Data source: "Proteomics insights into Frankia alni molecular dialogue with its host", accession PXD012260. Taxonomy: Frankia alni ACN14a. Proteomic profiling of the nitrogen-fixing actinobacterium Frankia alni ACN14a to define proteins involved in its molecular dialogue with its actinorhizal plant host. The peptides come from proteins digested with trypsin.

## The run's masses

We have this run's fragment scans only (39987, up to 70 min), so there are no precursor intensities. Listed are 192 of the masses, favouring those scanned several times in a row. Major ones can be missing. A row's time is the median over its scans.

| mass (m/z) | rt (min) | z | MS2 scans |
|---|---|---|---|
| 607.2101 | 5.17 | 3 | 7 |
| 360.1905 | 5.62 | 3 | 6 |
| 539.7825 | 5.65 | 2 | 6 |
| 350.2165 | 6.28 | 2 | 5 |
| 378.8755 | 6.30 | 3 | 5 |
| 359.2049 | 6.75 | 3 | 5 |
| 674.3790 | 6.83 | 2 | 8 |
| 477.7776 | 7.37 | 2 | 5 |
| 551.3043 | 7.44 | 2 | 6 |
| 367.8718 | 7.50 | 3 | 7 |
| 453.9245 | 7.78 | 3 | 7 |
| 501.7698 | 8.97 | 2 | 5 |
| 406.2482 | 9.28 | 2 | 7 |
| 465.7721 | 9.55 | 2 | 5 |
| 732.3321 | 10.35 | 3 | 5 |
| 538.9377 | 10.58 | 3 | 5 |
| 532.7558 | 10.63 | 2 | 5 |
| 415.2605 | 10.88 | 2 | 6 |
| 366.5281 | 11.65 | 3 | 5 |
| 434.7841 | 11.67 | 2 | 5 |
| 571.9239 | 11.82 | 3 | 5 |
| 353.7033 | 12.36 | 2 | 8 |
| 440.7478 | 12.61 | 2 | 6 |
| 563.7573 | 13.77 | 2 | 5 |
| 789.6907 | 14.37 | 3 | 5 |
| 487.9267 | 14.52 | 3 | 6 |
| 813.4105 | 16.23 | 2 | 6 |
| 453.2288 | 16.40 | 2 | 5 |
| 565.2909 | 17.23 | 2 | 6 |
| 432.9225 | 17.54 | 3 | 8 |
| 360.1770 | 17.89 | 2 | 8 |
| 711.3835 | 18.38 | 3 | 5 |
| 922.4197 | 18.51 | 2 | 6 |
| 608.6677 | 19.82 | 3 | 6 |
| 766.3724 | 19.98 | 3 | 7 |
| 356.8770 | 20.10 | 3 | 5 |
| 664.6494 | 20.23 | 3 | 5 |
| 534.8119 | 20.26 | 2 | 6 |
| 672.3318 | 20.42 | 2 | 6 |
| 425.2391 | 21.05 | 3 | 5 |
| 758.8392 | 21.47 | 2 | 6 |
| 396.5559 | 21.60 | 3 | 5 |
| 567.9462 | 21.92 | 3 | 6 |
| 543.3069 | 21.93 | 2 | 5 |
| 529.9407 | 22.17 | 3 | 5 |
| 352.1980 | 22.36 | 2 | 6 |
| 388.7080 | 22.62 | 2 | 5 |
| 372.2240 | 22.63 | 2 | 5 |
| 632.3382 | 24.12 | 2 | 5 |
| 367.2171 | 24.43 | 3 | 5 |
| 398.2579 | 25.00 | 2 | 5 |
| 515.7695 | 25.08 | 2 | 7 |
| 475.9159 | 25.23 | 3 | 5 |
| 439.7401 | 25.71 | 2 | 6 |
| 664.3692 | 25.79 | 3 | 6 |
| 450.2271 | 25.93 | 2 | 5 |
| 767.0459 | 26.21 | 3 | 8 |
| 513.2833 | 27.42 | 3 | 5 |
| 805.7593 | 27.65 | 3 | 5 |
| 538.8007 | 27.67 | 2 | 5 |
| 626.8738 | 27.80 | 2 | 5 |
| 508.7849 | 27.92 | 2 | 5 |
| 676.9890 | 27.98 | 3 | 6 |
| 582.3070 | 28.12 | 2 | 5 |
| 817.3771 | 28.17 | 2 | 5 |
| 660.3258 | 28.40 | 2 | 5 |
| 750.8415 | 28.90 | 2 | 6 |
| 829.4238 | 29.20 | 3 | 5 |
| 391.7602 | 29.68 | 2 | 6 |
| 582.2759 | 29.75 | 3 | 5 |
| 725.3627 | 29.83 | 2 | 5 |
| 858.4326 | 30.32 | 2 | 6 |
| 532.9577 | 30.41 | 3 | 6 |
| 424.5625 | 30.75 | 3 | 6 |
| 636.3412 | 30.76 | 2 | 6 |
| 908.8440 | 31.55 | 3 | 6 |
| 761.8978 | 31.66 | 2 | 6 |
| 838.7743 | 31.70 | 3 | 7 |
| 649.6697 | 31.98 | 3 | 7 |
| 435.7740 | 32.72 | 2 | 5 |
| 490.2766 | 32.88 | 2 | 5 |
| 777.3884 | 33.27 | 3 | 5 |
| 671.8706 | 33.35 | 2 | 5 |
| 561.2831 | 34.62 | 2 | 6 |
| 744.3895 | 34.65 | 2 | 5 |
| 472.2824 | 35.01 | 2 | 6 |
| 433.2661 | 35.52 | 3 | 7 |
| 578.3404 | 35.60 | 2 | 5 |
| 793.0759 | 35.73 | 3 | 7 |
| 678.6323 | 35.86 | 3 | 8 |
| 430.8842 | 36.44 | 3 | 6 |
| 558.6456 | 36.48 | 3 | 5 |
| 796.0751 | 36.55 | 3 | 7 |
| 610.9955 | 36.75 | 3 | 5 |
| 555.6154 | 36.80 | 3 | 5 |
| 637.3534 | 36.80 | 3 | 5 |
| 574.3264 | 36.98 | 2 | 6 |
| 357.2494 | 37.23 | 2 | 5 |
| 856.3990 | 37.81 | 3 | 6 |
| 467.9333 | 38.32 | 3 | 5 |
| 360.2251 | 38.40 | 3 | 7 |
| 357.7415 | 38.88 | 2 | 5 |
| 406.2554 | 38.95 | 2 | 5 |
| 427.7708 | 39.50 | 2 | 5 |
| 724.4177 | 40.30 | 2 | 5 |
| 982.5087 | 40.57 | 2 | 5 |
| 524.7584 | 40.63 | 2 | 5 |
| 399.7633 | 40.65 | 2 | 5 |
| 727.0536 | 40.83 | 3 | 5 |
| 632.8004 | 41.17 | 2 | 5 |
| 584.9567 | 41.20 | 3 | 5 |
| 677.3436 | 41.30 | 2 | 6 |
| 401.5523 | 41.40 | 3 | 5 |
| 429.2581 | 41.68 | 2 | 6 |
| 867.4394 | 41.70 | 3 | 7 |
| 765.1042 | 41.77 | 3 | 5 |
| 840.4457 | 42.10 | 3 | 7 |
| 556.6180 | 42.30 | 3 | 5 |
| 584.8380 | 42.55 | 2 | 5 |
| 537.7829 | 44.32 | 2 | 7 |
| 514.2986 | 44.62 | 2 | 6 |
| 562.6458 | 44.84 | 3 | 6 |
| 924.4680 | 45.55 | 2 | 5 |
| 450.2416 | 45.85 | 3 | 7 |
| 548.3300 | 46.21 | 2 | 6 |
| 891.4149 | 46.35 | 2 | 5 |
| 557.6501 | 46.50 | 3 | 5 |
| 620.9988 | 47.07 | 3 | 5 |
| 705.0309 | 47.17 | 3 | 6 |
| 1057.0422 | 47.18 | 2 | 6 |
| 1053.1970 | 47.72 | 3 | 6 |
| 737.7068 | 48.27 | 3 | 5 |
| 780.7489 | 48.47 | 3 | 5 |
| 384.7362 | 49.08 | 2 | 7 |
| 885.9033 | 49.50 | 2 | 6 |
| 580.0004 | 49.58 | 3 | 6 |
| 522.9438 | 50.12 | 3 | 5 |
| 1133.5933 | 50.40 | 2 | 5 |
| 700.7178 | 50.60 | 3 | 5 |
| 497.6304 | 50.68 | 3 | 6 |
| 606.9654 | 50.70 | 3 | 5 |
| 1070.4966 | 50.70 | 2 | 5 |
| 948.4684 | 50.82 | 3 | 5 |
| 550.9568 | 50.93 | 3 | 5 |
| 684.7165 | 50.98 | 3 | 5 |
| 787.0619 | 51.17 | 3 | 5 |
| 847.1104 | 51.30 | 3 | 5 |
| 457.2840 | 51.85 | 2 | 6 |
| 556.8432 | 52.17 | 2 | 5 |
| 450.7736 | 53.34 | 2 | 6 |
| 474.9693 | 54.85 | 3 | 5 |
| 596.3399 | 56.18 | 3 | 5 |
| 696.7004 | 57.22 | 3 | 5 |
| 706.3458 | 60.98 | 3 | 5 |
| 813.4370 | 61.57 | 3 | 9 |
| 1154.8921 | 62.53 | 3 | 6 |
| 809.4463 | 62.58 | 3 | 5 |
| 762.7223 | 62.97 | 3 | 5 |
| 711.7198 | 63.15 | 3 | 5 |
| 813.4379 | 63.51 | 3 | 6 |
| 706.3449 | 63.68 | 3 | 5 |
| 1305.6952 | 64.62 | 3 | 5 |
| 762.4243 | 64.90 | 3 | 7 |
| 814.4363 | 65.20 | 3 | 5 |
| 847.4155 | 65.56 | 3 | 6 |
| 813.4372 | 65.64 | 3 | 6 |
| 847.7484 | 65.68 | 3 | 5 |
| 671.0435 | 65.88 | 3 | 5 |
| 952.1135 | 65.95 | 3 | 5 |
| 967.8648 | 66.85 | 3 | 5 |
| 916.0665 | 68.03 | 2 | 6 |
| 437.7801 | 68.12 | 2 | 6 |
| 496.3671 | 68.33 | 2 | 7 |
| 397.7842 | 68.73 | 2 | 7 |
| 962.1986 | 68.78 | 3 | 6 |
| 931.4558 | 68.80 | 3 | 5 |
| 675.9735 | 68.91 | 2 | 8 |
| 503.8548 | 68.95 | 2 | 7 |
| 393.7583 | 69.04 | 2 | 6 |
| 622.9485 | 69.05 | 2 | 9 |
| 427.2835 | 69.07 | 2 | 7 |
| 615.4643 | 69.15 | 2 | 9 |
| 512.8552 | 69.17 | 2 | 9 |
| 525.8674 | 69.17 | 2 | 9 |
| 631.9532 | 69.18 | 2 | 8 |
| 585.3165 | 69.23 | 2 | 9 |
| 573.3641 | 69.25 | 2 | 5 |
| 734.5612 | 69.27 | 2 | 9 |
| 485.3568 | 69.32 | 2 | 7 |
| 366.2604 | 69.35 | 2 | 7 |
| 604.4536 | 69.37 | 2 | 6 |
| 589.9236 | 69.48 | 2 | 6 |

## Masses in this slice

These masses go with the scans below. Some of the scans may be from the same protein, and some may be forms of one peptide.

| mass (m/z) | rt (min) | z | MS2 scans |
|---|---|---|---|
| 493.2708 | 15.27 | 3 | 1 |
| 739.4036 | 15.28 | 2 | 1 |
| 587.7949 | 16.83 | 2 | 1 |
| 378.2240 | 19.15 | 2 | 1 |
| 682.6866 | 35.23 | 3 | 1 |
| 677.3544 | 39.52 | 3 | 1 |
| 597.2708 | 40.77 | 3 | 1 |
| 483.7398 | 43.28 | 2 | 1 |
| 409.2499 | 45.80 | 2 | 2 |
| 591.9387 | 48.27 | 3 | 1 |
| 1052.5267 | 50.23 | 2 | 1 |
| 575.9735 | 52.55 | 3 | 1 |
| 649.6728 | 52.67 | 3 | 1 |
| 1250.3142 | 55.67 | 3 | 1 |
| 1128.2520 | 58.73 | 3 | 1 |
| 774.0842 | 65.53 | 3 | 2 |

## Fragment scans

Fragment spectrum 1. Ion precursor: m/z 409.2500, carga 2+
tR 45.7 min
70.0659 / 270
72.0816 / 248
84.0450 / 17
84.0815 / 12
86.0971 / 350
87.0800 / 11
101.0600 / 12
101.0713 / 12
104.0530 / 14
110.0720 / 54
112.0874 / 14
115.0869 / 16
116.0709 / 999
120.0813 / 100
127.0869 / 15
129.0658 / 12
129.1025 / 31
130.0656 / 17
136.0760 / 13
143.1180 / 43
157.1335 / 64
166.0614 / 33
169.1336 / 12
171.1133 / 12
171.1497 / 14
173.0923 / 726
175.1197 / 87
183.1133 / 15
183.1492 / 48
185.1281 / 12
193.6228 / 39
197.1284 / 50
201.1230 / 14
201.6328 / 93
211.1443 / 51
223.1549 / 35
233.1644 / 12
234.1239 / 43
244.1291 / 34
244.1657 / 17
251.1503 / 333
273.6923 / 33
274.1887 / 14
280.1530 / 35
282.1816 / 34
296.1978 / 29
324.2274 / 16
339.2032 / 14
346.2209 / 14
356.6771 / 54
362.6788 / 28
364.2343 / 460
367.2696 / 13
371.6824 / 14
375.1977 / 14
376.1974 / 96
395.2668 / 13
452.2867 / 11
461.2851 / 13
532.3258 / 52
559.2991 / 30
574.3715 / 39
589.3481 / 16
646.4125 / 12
Possible identities:
1. IHLPIAGP (prob. 0.99)
Protein: Phosphomethylpyrimidine synthase (thiC, Q0RSJ3)
Annotated peaks:
imm(P)	70.0659
imm(L/I)	86.0971
internal-AG-CO	101.0713
imm(H)	110.0720
y1	116.0709
internal-AG	129.0658
internal-IA-CO	157.1335
y2	173.0923
internal-LP-CO	183.1492
internal-IA	185.1281
internal-LP	211.1443
a2	223.1549
y3	244.1291
b2	251.1503
internal-PIA	282.1816
internal-LPI	324.2274
y4-H2O	339.2032
b3-H2O	346.2209
b3	364.2343
internal-LPIA	395.2668
b4	461.2851
b5	574.3715

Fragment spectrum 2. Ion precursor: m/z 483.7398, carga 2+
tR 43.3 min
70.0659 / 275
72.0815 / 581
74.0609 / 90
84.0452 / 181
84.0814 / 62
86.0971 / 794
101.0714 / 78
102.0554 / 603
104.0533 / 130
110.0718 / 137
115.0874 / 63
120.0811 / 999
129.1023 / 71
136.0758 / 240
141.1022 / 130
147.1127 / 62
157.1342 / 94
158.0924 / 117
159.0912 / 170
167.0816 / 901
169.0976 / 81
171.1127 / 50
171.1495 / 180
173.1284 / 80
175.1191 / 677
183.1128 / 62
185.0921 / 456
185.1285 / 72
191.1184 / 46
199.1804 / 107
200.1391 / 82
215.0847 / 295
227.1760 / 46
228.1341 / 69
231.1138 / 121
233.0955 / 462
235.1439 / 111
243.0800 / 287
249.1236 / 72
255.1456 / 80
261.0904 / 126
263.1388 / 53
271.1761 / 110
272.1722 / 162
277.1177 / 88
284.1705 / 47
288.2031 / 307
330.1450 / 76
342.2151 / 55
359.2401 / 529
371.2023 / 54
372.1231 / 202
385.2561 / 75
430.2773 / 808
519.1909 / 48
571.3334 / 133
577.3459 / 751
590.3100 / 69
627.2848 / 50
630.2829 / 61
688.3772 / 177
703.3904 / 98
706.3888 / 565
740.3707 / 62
Possible identities:
1. EMEFAALR (prob. 0.99)
Protein: Phosphomethylpyrimidine synthase (thiC, Q0RSJ3)
Annotated peaks:
imm(E-H2O)	84.0452
imm(L/I)	86.0971
a1	102.0554
imm(M)	104.0533
imm(F)	120.0811
internal-AL-CO	157.1342
y1-NH3	158.0924
y1	175.1191
internal-AL	185.1285
a2	233.0955
b2-H2O	243.0800
internal-EF-CO	249.1236
b2	261.0904
y2-NH3	271.1761
internal-EF	277.1177
y2	288.2031
y3-NH3	342.2151
y3	359.2401
b3-H2O	372.1231
y4	430.2773
b4-H2O	519.1909
y5	577.3459
y6-H2O	688.3772
y6	706.3888

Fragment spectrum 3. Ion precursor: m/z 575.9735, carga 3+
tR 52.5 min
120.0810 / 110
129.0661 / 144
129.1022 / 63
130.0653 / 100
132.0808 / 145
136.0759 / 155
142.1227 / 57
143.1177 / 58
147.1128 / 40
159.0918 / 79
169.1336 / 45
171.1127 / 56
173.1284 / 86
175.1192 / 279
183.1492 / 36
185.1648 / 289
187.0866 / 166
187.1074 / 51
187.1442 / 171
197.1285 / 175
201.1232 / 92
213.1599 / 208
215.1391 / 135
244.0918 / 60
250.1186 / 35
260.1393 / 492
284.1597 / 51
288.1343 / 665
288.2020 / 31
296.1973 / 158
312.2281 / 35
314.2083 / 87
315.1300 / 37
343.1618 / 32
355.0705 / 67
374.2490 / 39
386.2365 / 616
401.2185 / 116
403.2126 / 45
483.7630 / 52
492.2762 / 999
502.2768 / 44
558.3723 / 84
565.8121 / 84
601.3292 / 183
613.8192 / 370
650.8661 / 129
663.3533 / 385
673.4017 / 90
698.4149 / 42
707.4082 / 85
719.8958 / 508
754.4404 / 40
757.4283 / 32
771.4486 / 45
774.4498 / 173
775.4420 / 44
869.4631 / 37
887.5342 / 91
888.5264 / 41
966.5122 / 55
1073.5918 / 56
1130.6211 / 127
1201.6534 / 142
Possible identities:
1. TWLVGADPDLRVPMR (prob. 0.99)
Protein: Phosphomethylpyrimidine synthase (thiC, Q0RSJ3)
Annotated peaks:
internal-GA	129.0661
imm(W)	159.0918
internal-VP-CO	169.1336
y1	175.1192
internal-LV-CO	185.1648
internal-VP	197.1285
internal-LV	213.1599
internal-GAD	244.0918
a2	260.1393
b2	288.1343
internal-VGAD	343.1618
y6^2	386.2365
b3	401.2185
y3	403.2126
y8-NH3^2	483.7630
y8^2	492.2762
y4	502.2768
y11^2	613.8192
y12^2	663.3533
y13^2	719.8958
y6-NH3	754.4404
y7-NH3	869.4631
y8-NH3	966.5122
Likely interfering peptide: ITVLVAGGELTDALARK (3+, m/z 576.34): y1 147.1128, b2 215.1391, b3 314.2083, y3 374.2490, y5 558.3723, y6 673.4017, y7 774.4498, y8 887.5342, y10 1073.5918, y11 1130.6211, y12 1201.6534

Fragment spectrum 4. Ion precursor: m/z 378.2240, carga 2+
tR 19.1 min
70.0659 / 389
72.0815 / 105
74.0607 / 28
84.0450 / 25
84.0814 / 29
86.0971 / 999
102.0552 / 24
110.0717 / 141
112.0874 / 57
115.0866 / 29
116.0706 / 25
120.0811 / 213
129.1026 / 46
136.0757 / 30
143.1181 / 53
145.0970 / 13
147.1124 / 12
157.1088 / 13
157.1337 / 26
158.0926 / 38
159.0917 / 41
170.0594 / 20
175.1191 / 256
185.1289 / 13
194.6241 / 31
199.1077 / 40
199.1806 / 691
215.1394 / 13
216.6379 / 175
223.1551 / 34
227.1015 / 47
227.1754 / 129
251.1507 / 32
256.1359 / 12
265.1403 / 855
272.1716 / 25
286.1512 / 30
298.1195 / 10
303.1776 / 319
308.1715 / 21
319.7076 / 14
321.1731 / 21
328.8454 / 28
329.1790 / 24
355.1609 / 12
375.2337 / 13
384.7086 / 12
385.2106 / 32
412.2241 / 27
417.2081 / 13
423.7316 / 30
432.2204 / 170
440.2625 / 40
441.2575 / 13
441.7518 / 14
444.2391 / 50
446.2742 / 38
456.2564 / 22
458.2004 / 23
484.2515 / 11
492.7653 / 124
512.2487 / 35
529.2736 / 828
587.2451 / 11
Possible identities: not identified

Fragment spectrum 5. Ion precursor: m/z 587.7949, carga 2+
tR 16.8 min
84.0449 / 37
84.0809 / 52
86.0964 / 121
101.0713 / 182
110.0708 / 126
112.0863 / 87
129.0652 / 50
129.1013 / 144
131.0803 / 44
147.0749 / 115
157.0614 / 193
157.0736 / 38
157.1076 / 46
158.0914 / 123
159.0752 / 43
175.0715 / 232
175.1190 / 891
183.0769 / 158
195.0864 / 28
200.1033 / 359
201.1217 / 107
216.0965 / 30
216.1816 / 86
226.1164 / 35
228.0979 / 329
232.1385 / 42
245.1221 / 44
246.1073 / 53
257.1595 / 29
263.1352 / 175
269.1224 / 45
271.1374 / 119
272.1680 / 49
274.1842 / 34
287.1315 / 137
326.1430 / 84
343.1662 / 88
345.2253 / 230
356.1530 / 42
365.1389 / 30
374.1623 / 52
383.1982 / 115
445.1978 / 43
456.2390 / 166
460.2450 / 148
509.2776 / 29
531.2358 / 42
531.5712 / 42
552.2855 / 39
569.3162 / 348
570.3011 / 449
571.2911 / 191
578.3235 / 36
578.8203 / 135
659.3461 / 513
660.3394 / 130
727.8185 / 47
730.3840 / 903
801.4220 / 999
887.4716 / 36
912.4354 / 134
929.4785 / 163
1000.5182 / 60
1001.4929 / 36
Possible identities:
1. SSAQAAAQDAVR (prob. 0.99)
Protein: Uncharacterized protein (FRAAL5572, Q0REA5)
Annotated peaks:
imm(Q-NH3)	84.0449
imm(Q)	101.0713
imm(R-NH3)	112.0863
internal-SA-CO	131.0803
a2	147.0749
b2-H2O	157.0614
y1-H2O	157.1076
y1-NH3	158.0914
internal-SA	159.0752
b2	175.0715
y1	175.1190
internal-AQ	200.1033
b3-H2O	228.0979
b3	246.1073
y2-NH3	257.1595
internal-AQA	271.1374
y2	274.1842
y3	345.2253
b4-H2O	356.1530
b4	374.1623
b5	445.1978
y9-H2O^2	456.2390
y4	460.2450
y5-H2O	570.3011
y5-NH3	571.2911
y6	659.3461
y7	730.3840
y8	801.4220
y9-NH3	912.4354
y9	929.4785
y10	1000.5182

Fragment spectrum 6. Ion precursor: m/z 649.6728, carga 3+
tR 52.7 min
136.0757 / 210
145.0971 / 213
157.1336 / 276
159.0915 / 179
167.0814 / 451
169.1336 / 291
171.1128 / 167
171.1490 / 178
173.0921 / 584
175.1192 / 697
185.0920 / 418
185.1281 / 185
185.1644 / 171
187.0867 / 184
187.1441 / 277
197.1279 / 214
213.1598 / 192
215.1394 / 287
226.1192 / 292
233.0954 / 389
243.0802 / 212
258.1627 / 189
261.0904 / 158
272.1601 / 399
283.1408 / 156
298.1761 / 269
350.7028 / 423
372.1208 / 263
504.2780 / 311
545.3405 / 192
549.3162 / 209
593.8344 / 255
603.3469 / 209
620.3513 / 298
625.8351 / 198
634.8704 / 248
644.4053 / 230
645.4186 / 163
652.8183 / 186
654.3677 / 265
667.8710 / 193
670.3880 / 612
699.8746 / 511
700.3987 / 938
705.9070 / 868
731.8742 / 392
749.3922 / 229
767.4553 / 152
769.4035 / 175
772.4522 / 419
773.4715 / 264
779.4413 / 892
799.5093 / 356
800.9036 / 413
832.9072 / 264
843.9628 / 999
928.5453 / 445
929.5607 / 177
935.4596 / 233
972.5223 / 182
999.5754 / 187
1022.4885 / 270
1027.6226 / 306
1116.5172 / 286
Possible identities:
1. EMEFAALREGLPVETVR (prob. 0.99)
Protein: Phosphomethylpyrimidine synthase (thiC, Q0RSJ3)
Annotated peaks:
y1	175.1192
a2	233.0954
b2-H2O	243.0802
b2	261.0904
y6^2	350.7028
b3-H2O	372.1208
y4	504.2780
y5	603.3469
y11^2	634.8704
y12^2	670.3880
y6	700.3987
y13^2	705.9070
y14^2	779.4413
y15^2	843.9628
b10-H2O	1116.5172

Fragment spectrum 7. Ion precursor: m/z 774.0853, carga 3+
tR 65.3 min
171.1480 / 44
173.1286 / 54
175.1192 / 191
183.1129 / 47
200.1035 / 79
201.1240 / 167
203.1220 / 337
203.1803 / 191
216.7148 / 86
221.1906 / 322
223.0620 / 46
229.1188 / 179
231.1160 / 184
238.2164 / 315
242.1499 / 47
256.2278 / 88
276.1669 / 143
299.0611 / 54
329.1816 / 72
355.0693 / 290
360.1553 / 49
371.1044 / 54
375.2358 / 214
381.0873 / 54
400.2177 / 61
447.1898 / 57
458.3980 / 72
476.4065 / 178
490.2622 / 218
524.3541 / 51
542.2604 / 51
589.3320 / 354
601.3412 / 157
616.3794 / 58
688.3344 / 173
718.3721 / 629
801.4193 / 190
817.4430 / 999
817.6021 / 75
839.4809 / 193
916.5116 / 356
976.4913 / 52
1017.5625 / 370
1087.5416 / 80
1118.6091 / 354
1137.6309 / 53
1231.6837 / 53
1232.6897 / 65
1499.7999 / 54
Possible identities: no confident match
Part of the spectrum fits: MVESLQISAQLTTVVEVDVTR (3+, m/z 773.41): y1 175.1192, b2 231.1160, y2 276.1669, y3 375.2358, b4 447.1898, y4 490.2622, y5 589.3320, b6 688.3344, y6 718.3721, b7 801.4193, y7 817.4430, y8 916.5116, y9 1017.5625, b10 1087.5416, y10 1118.6091, y11 1231.6837

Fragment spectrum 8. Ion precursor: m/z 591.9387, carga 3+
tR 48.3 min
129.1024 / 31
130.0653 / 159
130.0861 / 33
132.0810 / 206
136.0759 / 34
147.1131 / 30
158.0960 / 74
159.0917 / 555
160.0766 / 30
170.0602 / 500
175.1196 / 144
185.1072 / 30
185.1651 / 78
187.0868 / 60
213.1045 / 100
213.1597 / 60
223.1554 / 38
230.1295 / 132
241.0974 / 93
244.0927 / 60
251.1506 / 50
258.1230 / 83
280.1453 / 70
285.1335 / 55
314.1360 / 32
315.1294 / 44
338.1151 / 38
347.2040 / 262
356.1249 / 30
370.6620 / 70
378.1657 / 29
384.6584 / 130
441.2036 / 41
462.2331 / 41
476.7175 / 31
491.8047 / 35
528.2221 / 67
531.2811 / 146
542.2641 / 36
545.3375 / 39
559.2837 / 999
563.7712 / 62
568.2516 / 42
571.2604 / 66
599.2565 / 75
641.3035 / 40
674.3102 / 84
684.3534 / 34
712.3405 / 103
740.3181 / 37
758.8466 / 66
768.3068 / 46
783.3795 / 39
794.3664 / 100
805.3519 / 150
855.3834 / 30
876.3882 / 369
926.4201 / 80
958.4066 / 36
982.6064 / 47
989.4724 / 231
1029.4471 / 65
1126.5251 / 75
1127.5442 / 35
Possible identities:
1. WADQFHLAMDPDTAR (prob. 0.99)
Protein: Phosphomethylpyrimidine synthase (thiC, Q0RSJ3)
Annotated peaks:
imm(W)	159.0917
y1	175.1196
internal-HL-CO	223.1554
a2	230.1295
internal-DQ	244.0927
internal-HL	251.1506
b2	258.1230
y5^2	280.1453
internal-FH	285.1335
internal-PDT	314.1360
internal-ADQ	315.1294
y3	347.2040
b6-NH3^2	384.6584
b7-NH3^2	441.2036
y4	462.2331
b8-NH3^2	476.7175
internal-DQFH	528.2221
y5	559.2837
y10^2	563.7712
b10-H2O^2	599.2565
y6	674.3102
y13^2	758.8466
b6-NH3	768.3068
y14^2	794.3664
y7	805.3519
y8	876.3882
y9	989.4724
y10	1126.5251

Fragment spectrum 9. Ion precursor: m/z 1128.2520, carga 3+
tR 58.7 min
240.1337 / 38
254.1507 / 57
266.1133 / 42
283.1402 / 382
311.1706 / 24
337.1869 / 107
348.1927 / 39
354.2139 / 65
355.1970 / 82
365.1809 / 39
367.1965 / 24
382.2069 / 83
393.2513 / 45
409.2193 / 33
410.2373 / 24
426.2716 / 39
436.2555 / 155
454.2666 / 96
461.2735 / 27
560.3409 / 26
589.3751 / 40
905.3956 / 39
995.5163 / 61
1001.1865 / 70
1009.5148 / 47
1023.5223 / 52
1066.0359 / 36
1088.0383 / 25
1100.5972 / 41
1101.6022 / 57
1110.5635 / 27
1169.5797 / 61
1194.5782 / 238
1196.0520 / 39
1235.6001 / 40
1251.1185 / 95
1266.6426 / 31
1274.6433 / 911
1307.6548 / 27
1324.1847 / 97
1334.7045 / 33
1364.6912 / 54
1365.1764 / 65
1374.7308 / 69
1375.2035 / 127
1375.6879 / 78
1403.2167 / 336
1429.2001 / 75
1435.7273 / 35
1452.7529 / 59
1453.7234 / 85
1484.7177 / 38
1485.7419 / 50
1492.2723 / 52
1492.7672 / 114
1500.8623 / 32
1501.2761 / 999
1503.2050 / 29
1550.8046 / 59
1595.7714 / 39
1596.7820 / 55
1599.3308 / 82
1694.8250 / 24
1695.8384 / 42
Possible identities:
1. NAPVPVGTVPIYEALEQVGGRPEALTWEAYR (prob. 0.90)
Protein: Phosphomethylpyrimidine synthase (thiC, Q0RSJ3)
Annotated peaks:
internal-PVG	254.1507
b3-NH3	266.1133
b3	283.1402
a4	354.2139
internal-PVGT	355.1970
b4-NH3	365.1809
b4	382.2069
y3	409.2193
internal-PVGTV	454.2666
y8	1009.5148
y18^2	1023.5223
y19^2	1088.0383
y20^2	1169.5797
y10	1235.6001
y22^2	1274.6433
y23^2	1324.1847
y25^2	1403.2167
y26^2	1452.7529
y27-H2O^2	1492.2723
y27-NH3^2	1492.7672
y27^2	1501.2761
y28^2	1550.8046
y29^2	1599.3308
Likely interfering peptide: ALYIVVC(cam)GGGYPADDLPVFVK (2+, m/z 1127.09): b3 348.1927, y3 393.2513, b4 461.2735, b5 560.3409, y5 589.3751, y10 1100.5972

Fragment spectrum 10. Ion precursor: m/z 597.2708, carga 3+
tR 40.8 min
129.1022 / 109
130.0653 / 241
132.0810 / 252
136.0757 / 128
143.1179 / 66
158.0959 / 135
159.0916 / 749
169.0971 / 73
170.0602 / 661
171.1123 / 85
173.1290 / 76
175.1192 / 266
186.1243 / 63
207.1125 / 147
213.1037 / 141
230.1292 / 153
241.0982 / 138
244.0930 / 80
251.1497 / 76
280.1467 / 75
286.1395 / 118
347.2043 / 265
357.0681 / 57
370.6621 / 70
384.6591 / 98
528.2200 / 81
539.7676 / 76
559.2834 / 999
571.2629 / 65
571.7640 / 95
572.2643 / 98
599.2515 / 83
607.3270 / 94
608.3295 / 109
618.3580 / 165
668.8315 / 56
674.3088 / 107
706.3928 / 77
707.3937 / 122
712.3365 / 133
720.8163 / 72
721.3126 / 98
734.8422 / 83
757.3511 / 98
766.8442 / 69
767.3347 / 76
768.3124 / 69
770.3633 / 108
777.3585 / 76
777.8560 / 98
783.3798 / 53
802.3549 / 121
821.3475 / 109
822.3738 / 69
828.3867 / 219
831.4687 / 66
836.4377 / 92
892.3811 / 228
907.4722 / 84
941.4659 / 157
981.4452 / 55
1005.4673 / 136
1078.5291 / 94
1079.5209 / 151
Relative to scan 8, the neutral mass is about 16.00 Da heavier. Recurring here: that scan's y1, y3, y5, y5^2 and y6. Shifted by that mass, divided by the ion's charge: scan 8's y7 to 821.3475, y8 to 892.3811, y9 to 1005.4673, y10^2 to 571.7640, y13^2 to 766.8442.
Possible identities:
1. WADQFHLAM(ox)DPDTAR (prob. 0.99)
Protein: Phosphomethylpyrimidine synthase (thiC, Q0RSJ3)
Annotated peaks:
imm(W)	159.0916
y1	175.1192
a2	230.1292
y5^2	280.1467
y3	347.2043
b6-NH3^2	384.6591
internal-DQFH	528.2200
y10-CH4SO^2	539.7676
y5	559.2834
y10^2	571.7640
y10^2 isotope	572.2643
y6	674.3088
y13-CH4SO^2	734.8422
y7-CH4SO	757.3511
y13^2	766.8442
b6-H2O	767.3347
b6-NH3	768.3124
y14-CH4SO^2	770.3633
y14^2	802.3549
y7	821.3475
y8-CH4SO	828.3867
y8	892.3811
y9-CH4SO	941.4659
y9	1005.4673
y10-CH4SO	1078.5291

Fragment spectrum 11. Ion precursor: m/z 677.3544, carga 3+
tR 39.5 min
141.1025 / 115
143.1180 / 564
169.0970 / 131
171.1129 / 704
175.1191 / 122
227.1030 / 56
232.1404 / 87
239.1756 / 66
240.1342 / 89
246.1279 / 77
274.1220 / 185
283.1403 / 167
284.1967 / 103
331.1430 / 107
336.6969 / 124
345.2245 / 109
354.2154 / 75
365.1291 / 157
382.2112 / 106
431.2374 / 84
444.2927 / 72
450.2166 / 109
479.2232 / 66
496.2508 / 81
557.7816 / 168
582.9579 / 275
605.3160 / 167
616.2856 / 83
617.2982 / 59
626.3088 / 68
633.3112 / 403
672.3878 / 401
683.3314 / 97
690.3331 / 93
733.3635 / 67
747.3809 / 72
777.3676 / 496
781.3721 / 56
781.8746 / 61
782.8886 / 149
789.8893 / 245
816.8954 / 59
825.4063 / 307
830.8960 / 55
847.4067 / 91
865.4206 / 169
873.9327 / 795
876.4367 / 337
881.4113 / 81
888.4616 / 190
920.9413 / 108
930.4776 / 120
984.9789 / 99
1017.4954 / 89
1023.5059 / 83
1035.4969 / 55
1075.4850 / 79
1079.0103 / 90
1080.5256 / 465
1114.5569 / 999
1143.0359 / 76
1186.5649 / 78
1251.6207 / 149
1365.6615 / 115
Possible identities:
1. AVLPANVNHPESEPMVIGR (prob. 0.99)
Protein: Phosphomethylpyrimidine synthase (thiC, Q0RSJ3)
Annotated peaks:
internal-PA-CO	141.1025
a2	143.1180
internal-PA	169.0970
b2	171.1129
y1	175.1191
internal-PE	227.1030
y2	232.1404
internal-PAN	283.1403
b3	284.1967
y6^2	336.6969
y3	345.2245
internal-PANV	382.2112
y4	444.2927
internal-PANVN	496.2508
y10^2	557.7816
y16^3	582.9579
y11^2	626.3088
internal-PANVNH	633.3112
y6	672.3878
y12^2	683.3314
y14-NH3^2	781.3721
y14-NH3^2 isotope	781.8746
y14^2	789.8893
y15-NH3^2	816.8954
y15^2	825.4063
y16-NH3^2	865.4206
y16^2	873.9327
y8	888.4616
y17^2	930.4776
y9	1017.4954
y10	1114.5569
y11	1251.6207
y12	1365.6615

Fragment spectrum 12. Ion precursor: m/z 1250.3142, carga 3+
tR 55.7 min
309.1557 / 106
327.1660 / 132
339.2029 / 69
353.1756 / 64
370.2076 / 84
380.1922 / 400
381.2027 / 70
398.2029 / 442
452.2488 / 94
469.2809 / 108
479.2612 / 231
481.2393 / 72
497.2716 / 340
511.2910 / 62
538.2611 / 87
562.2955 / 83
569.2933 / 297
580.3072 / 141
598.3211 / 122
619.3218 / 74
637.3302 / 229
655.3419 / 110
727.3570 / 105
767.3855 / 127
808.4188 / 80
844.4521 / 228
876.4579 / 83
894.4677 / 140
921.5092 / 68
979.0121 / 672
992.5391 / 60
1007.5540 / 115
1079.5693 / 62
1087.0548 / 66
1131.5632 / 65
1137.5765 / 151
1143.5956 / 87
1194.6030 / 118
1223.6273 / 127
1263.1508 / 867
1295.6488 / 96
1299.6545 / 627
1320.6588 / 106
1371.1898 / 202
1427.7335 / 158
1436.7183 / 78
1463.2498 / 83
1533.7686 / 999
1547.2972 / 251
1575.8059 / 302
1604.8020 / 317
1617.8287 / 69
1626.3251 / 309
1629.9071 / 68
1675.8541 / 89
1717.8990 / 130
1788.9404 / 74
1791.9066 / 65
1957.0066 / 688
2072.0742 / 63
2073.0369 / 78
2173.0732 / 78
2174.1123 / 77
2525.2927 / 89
Possible identities:
1. TGPAAVTGPAALTDPAALTDPAALAPHPATADEEVAAGLR selected as M+1 (prob. 0.99)
Protein: Phosphomethylpyrimidine synthase (thiC, Q0RSJ3)
Annotated peaks:
b4-H2O	309.1557
b4	327.1660
internal-PAAV	339.2029
a5	370.2076
b5-H2O	380.1922
b5	398.2029
b6-H2O	479.2612
b6	497.2716
internal-PAALTD	569.2933
b7-H2O	580.3072
b7	598.3211
b8-H2O	637.3302
b8	655.3419
y15^2	767.3855
y8	844.4521
b11-H2O	876.4579
b11	894.4677
y20^2	979.0121
b12	1007.5540
y22^2	1087.0548
y11	1131.5632
y23^2	1143.5956
b14	1223.6273
y26^2	1263.1508
y13	1299.6545
y28^2	1371.1898
y29^2	1427.7335
y14	1436.7183
y30^2	1463.2498
y15	1533.7686
y32^2	1547.2972
y33^2	1575.8059
y16	1604.8020
y34-NH3^2	1617.8287
y34^2	1626.3251
y35^2	1675.8541
y17	1717.8990
y18	1788.9404
b20	1791.9066
y20	1957.0066
y22	2173.0732
y26	2525.2927

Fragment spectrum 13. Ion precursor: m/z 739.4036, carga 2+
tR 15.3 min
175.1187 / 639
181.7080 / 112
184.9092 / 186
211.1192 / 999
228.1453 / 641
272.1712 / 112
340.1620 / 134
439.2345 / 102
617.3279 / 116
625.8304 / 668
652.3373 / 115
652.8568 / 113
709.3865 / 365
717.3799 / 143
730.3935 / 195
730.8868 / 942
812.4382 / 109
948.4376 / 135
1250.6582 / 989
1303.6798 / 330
Possible identities:
1. ARPGGGAVTQLSHAR (prob. 0.90)
Protein: Phosphomethylpyrimidine synthase (thiC, Q0RSJ3)
Annotated peaks:
y1	175.1187
b2-NH3	211.1192
b2	228.1453
internal-PGGGA	340.1620
b5	439.2345
y13-NH3^2	617.3279
y13^2	625.8304
b14^2	652.3373
prec-H2O^2	730.3935
prec-NH3^2	730.8868
y7	812.4382
y13	1250.6582
b14	1303.6798

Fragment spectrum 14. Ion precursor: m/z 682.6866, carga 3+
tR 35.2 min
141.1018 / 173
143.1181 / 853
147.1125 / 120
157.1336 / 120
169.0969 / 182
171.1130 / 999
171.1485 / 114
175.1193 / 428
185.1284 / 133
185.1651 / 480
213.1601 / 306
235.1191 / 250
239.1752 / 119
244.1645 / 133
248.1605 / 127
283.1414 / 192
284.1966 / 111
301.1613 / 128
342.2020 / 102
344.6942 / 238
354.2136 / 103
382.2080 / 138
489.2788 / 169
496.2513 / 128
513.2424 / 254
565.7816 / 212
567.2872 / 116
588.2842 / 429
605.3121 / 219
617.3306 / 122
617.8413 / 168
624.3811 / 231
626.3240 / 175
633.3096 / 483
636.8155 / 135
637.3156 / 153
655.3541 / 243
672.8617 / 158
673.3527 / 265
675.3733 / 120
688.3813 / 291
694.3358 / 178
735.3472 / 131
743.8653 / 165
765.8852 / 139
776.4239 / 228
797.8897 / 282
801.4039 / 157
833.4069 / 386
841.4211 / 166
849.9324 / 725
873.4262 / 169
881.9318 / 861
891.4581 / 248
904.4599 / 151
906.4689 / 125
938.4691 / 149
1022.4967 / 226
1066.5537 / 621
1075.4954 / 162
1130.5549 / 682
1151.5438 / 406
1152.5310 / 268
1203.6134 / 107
Compared with scan 11, this peptide measures about 16.00 Da heavier. Recurring here: that scan's b2, b3 and y1. Moved by the same mass, divided by the ion's charge: scan 11's y6 to 688.3813, y6^2 to 344.6942, y8 to 904.4599, y10 to 1130.5549, y10^2 to 565.7816.
Possible identities:
1. AVLPANVNHPESEPM(ox)VIGR (prob. 0.90)
Protein: Phosphomethylpyrimidine synthase (thiC, Q0RSJ3)
Annotated peaks:
a2	143.1181
b2	171.1130
y1	175.1193
internal-PAN	283.1414
b3	284.1966
y6^2	344.6942
internal-PANV	382.2080
internal-PANVN	496.2513
y10^2	565.7816
y6-CH4SO	624.3811
internal-PANVNH	633.3096
y6	688.3813
y14-CH4SO^2	765.8852
y14^2	797.8897
y15-CH4SO^2	801.4039
y15^2	833.4069
y16-CH4SO^2	849.9324
y16-NH3^2	873.4262
y16^2	881.9318
y8	904.4599
y17-CH4SO^2	906.4689
y17^2	938.4691
y10-CH4SO	1066.5537
y10	1130.5549
y11-CH4SO	1203.6134

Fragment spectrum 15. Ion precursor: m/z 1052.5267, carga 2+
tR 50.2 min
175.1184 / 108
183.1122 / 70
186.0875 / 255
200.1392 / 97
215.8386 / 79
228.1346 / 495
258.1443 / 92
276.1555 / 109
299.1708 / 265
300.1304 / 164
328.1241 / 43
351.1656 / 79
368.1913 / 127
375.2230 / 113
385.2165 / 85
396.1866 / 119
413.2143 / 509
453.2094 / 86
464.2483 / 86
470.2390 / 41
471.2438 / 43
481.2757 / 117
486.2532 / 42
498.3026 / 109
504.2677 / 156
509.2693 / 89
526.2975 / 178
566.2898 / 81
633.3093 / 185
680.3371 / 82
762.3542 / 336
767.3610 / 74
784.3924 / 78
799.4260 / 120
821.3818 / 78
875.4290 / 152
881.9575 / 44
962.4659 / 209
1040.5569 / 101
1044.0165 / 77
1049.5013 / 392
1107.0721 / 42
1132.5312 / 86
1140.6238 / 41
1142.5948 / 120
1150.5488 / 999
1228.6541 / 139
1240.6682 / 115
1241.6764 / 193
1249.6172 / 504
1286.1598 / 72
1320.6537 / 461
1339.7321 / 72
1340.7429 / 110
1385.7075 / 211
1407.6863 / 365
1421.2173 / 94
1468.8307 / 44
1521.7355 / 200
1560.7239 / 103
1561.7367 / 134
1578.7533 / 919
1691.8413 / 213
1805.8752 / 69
Possible identities:
1. INANLGNSAVTSSIEEEVEK (prob. 0.99)
Protein: Phosphomethylpyrimidine synthase (thiC, Q0RSJ3)
Annotated peaks:
internal-NA	186.0875
a2	200.1392
b2	228.1346
y2-H2O	258.1443
y2	276.1555
b3	299.1708
internal-NAN	300.1304
y3	375.2230
a4	385.2165
b4-NH3	396.1866
b4	413.2143
y4-H2O	486.2532
a5	498.3026
y4	504.2677
b5-NH3	509.2693
b5	526.2975
b6-NH3	566.2898
y5	633.3093
b7-NH3	680.3371
y6	762.3542
b8-NH3	767.3610
b8	784.3924
y7	875.4290
y8	962.4659
prec-NH3^2	1044.0165
y9	1049.5013
y10-H2O	1132.5312
y10	1150.5488
y11	1249.6172
y12	1320.6537
y13	1407.6863
y14	1521.7355
y15-H2O	1560.7239
y15-NH3	1561.7367
y15	1578.7533
y16	1691.8413
y17	1805.8752

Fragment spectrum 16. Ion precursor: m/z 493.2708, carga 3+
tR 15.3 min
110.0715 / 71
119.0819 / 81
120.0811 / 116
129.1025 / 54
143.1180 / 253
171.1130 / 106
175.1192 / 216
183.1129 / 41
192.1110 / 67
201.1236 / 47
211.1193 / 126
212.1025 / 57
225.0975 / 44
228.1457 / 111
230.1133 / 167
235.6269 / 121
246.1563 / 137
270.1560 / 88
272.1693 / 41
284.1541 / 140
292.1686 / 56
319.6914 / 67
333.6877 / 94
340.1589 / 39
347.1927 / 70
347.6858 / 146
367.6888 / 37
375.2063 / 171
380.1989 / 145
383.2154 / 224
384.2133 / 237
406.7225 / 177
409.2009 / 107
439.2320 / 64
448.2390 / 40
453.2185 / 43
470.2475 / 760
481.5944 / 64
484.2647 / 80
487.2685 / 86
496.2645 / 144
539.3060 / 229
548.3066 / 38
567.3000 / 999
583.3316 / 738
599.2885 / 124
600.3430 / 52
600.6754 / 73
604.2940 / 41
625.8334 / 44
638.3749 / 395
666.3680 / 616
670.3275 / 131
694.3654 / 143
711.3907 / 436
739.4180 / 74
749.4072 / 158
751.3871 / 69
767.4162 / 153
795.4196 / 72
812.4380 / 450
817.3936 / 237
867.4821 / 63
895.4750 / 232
The same neutral mass as scan 13, at another charge and at about the same time. The peaks in common include scan 13's b2, y1, y7 and y13^2.
Possible identities:
1. ARPGGGAVTQLSHAR (prob. 0.99)
Protein: Phosphomethylpyrimidine synthase (thiC, Q0RSJ3)
Annotated peaks:
imm(H)	110.0715
y1	175.1192
internal-VT-H2O	183.1129
y3^2	192.1110
internal-VT	201.1236
b2-NH3	211.1193
internal-PGG	212.1025
internal-SH	225.0975
b2	228.1457
internal-TQ	230.1133
y4^2	235.6269
y2	246.1563
b7^2	284.1541
y5^2	292.1686
b8^2	333.6877
internal-PGGGA	340.1589
y6-H2O^2	347.1927
y6-NH3^2	347.6858
b9-H2O^2	375.2063
y3	383.2154
b9^2	384.2133
y7^2	406.7225
b10-H2O^2	439.2320
b10^2	448.2390
y4-NH3	453.2185
y4	470.2475
prec-H2O^3	487.2685
b6	496.2645
a7	539.3060
b7	567.3000
y5	583.3316
y13^2	625.8334
a8	638.3749
b8	666.3680
y6-NH3	694.3654
y6	711.3907
a9	739.4180
b9-H2O	749.4072
b9	767.4162
y7	812.4380
a10	867.4821
b10	895.4750
Likely interfering peptide: AVFADTHAR (2+, m/z 494.25): b2 171.1130, y4 484.2647, y5 599.2885, y6 670.3275, y7 817.3936

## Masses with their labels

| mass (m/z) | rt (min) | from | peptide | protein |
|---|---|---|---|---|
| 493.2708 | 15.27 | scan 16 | ARPGGGAVTQLSHAR | thiC |
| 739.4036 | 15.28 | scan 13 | ARPGGGAVTQLSHAR | thiC |
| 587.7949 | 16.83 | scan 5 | SSAQAAAQDAVR | Uncharacterized protein (Q0REA5) |
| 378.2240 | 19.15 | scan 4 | unknown | - |
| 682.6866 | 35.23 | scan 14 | AVLPANVNHPESEPM(ox)VIGR | thiC |
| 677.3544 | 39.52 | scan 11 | AVLPANVNHPESEPMVIGR | thiC |
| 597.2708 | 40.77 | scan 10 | WADQFHLAM(ox)DPDTAR | thiC |
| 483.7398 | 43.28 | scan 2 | EMEFAALR | thiC |
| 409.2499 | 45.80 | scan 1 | IHLPIAGP | thiC |
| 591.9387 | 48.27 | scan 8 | WADQFHLAMDPDTAR | thiC |
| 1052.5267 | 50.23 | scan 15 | INANLGNSAVTSSIEEEVEK | thiC |
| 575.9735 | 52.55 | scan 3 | TWLVGADPDLRVPMR | thiC |
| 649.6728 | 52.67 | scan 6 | EMEFAALREGLPVETVR | thiC |
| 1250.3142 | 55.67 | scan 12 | TGPAAVTGPAALTDPAALTDPAALAPHPATADEEVAAGLR selected as M+1 | thiC |
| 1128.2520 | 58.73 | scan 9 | NAPVPVGTVPIYEALEQVGGRPEALTWEAYR | thiC |
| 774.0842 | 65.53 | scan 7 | unknown | - |

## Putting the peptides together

- Scans 1, 2, 3, 6, 8, 9, 10, 11, 12, 13, 14, 15 and 16: 10 peptides of Phosphomethylpyrimidine synthase (thiC, Q0RSJ3). These scans cover residues 83-97, 154-168, 175-191, 199-217, 223-242, 273-303, 536-550, 597-636 and 649-656 of its 656 residues.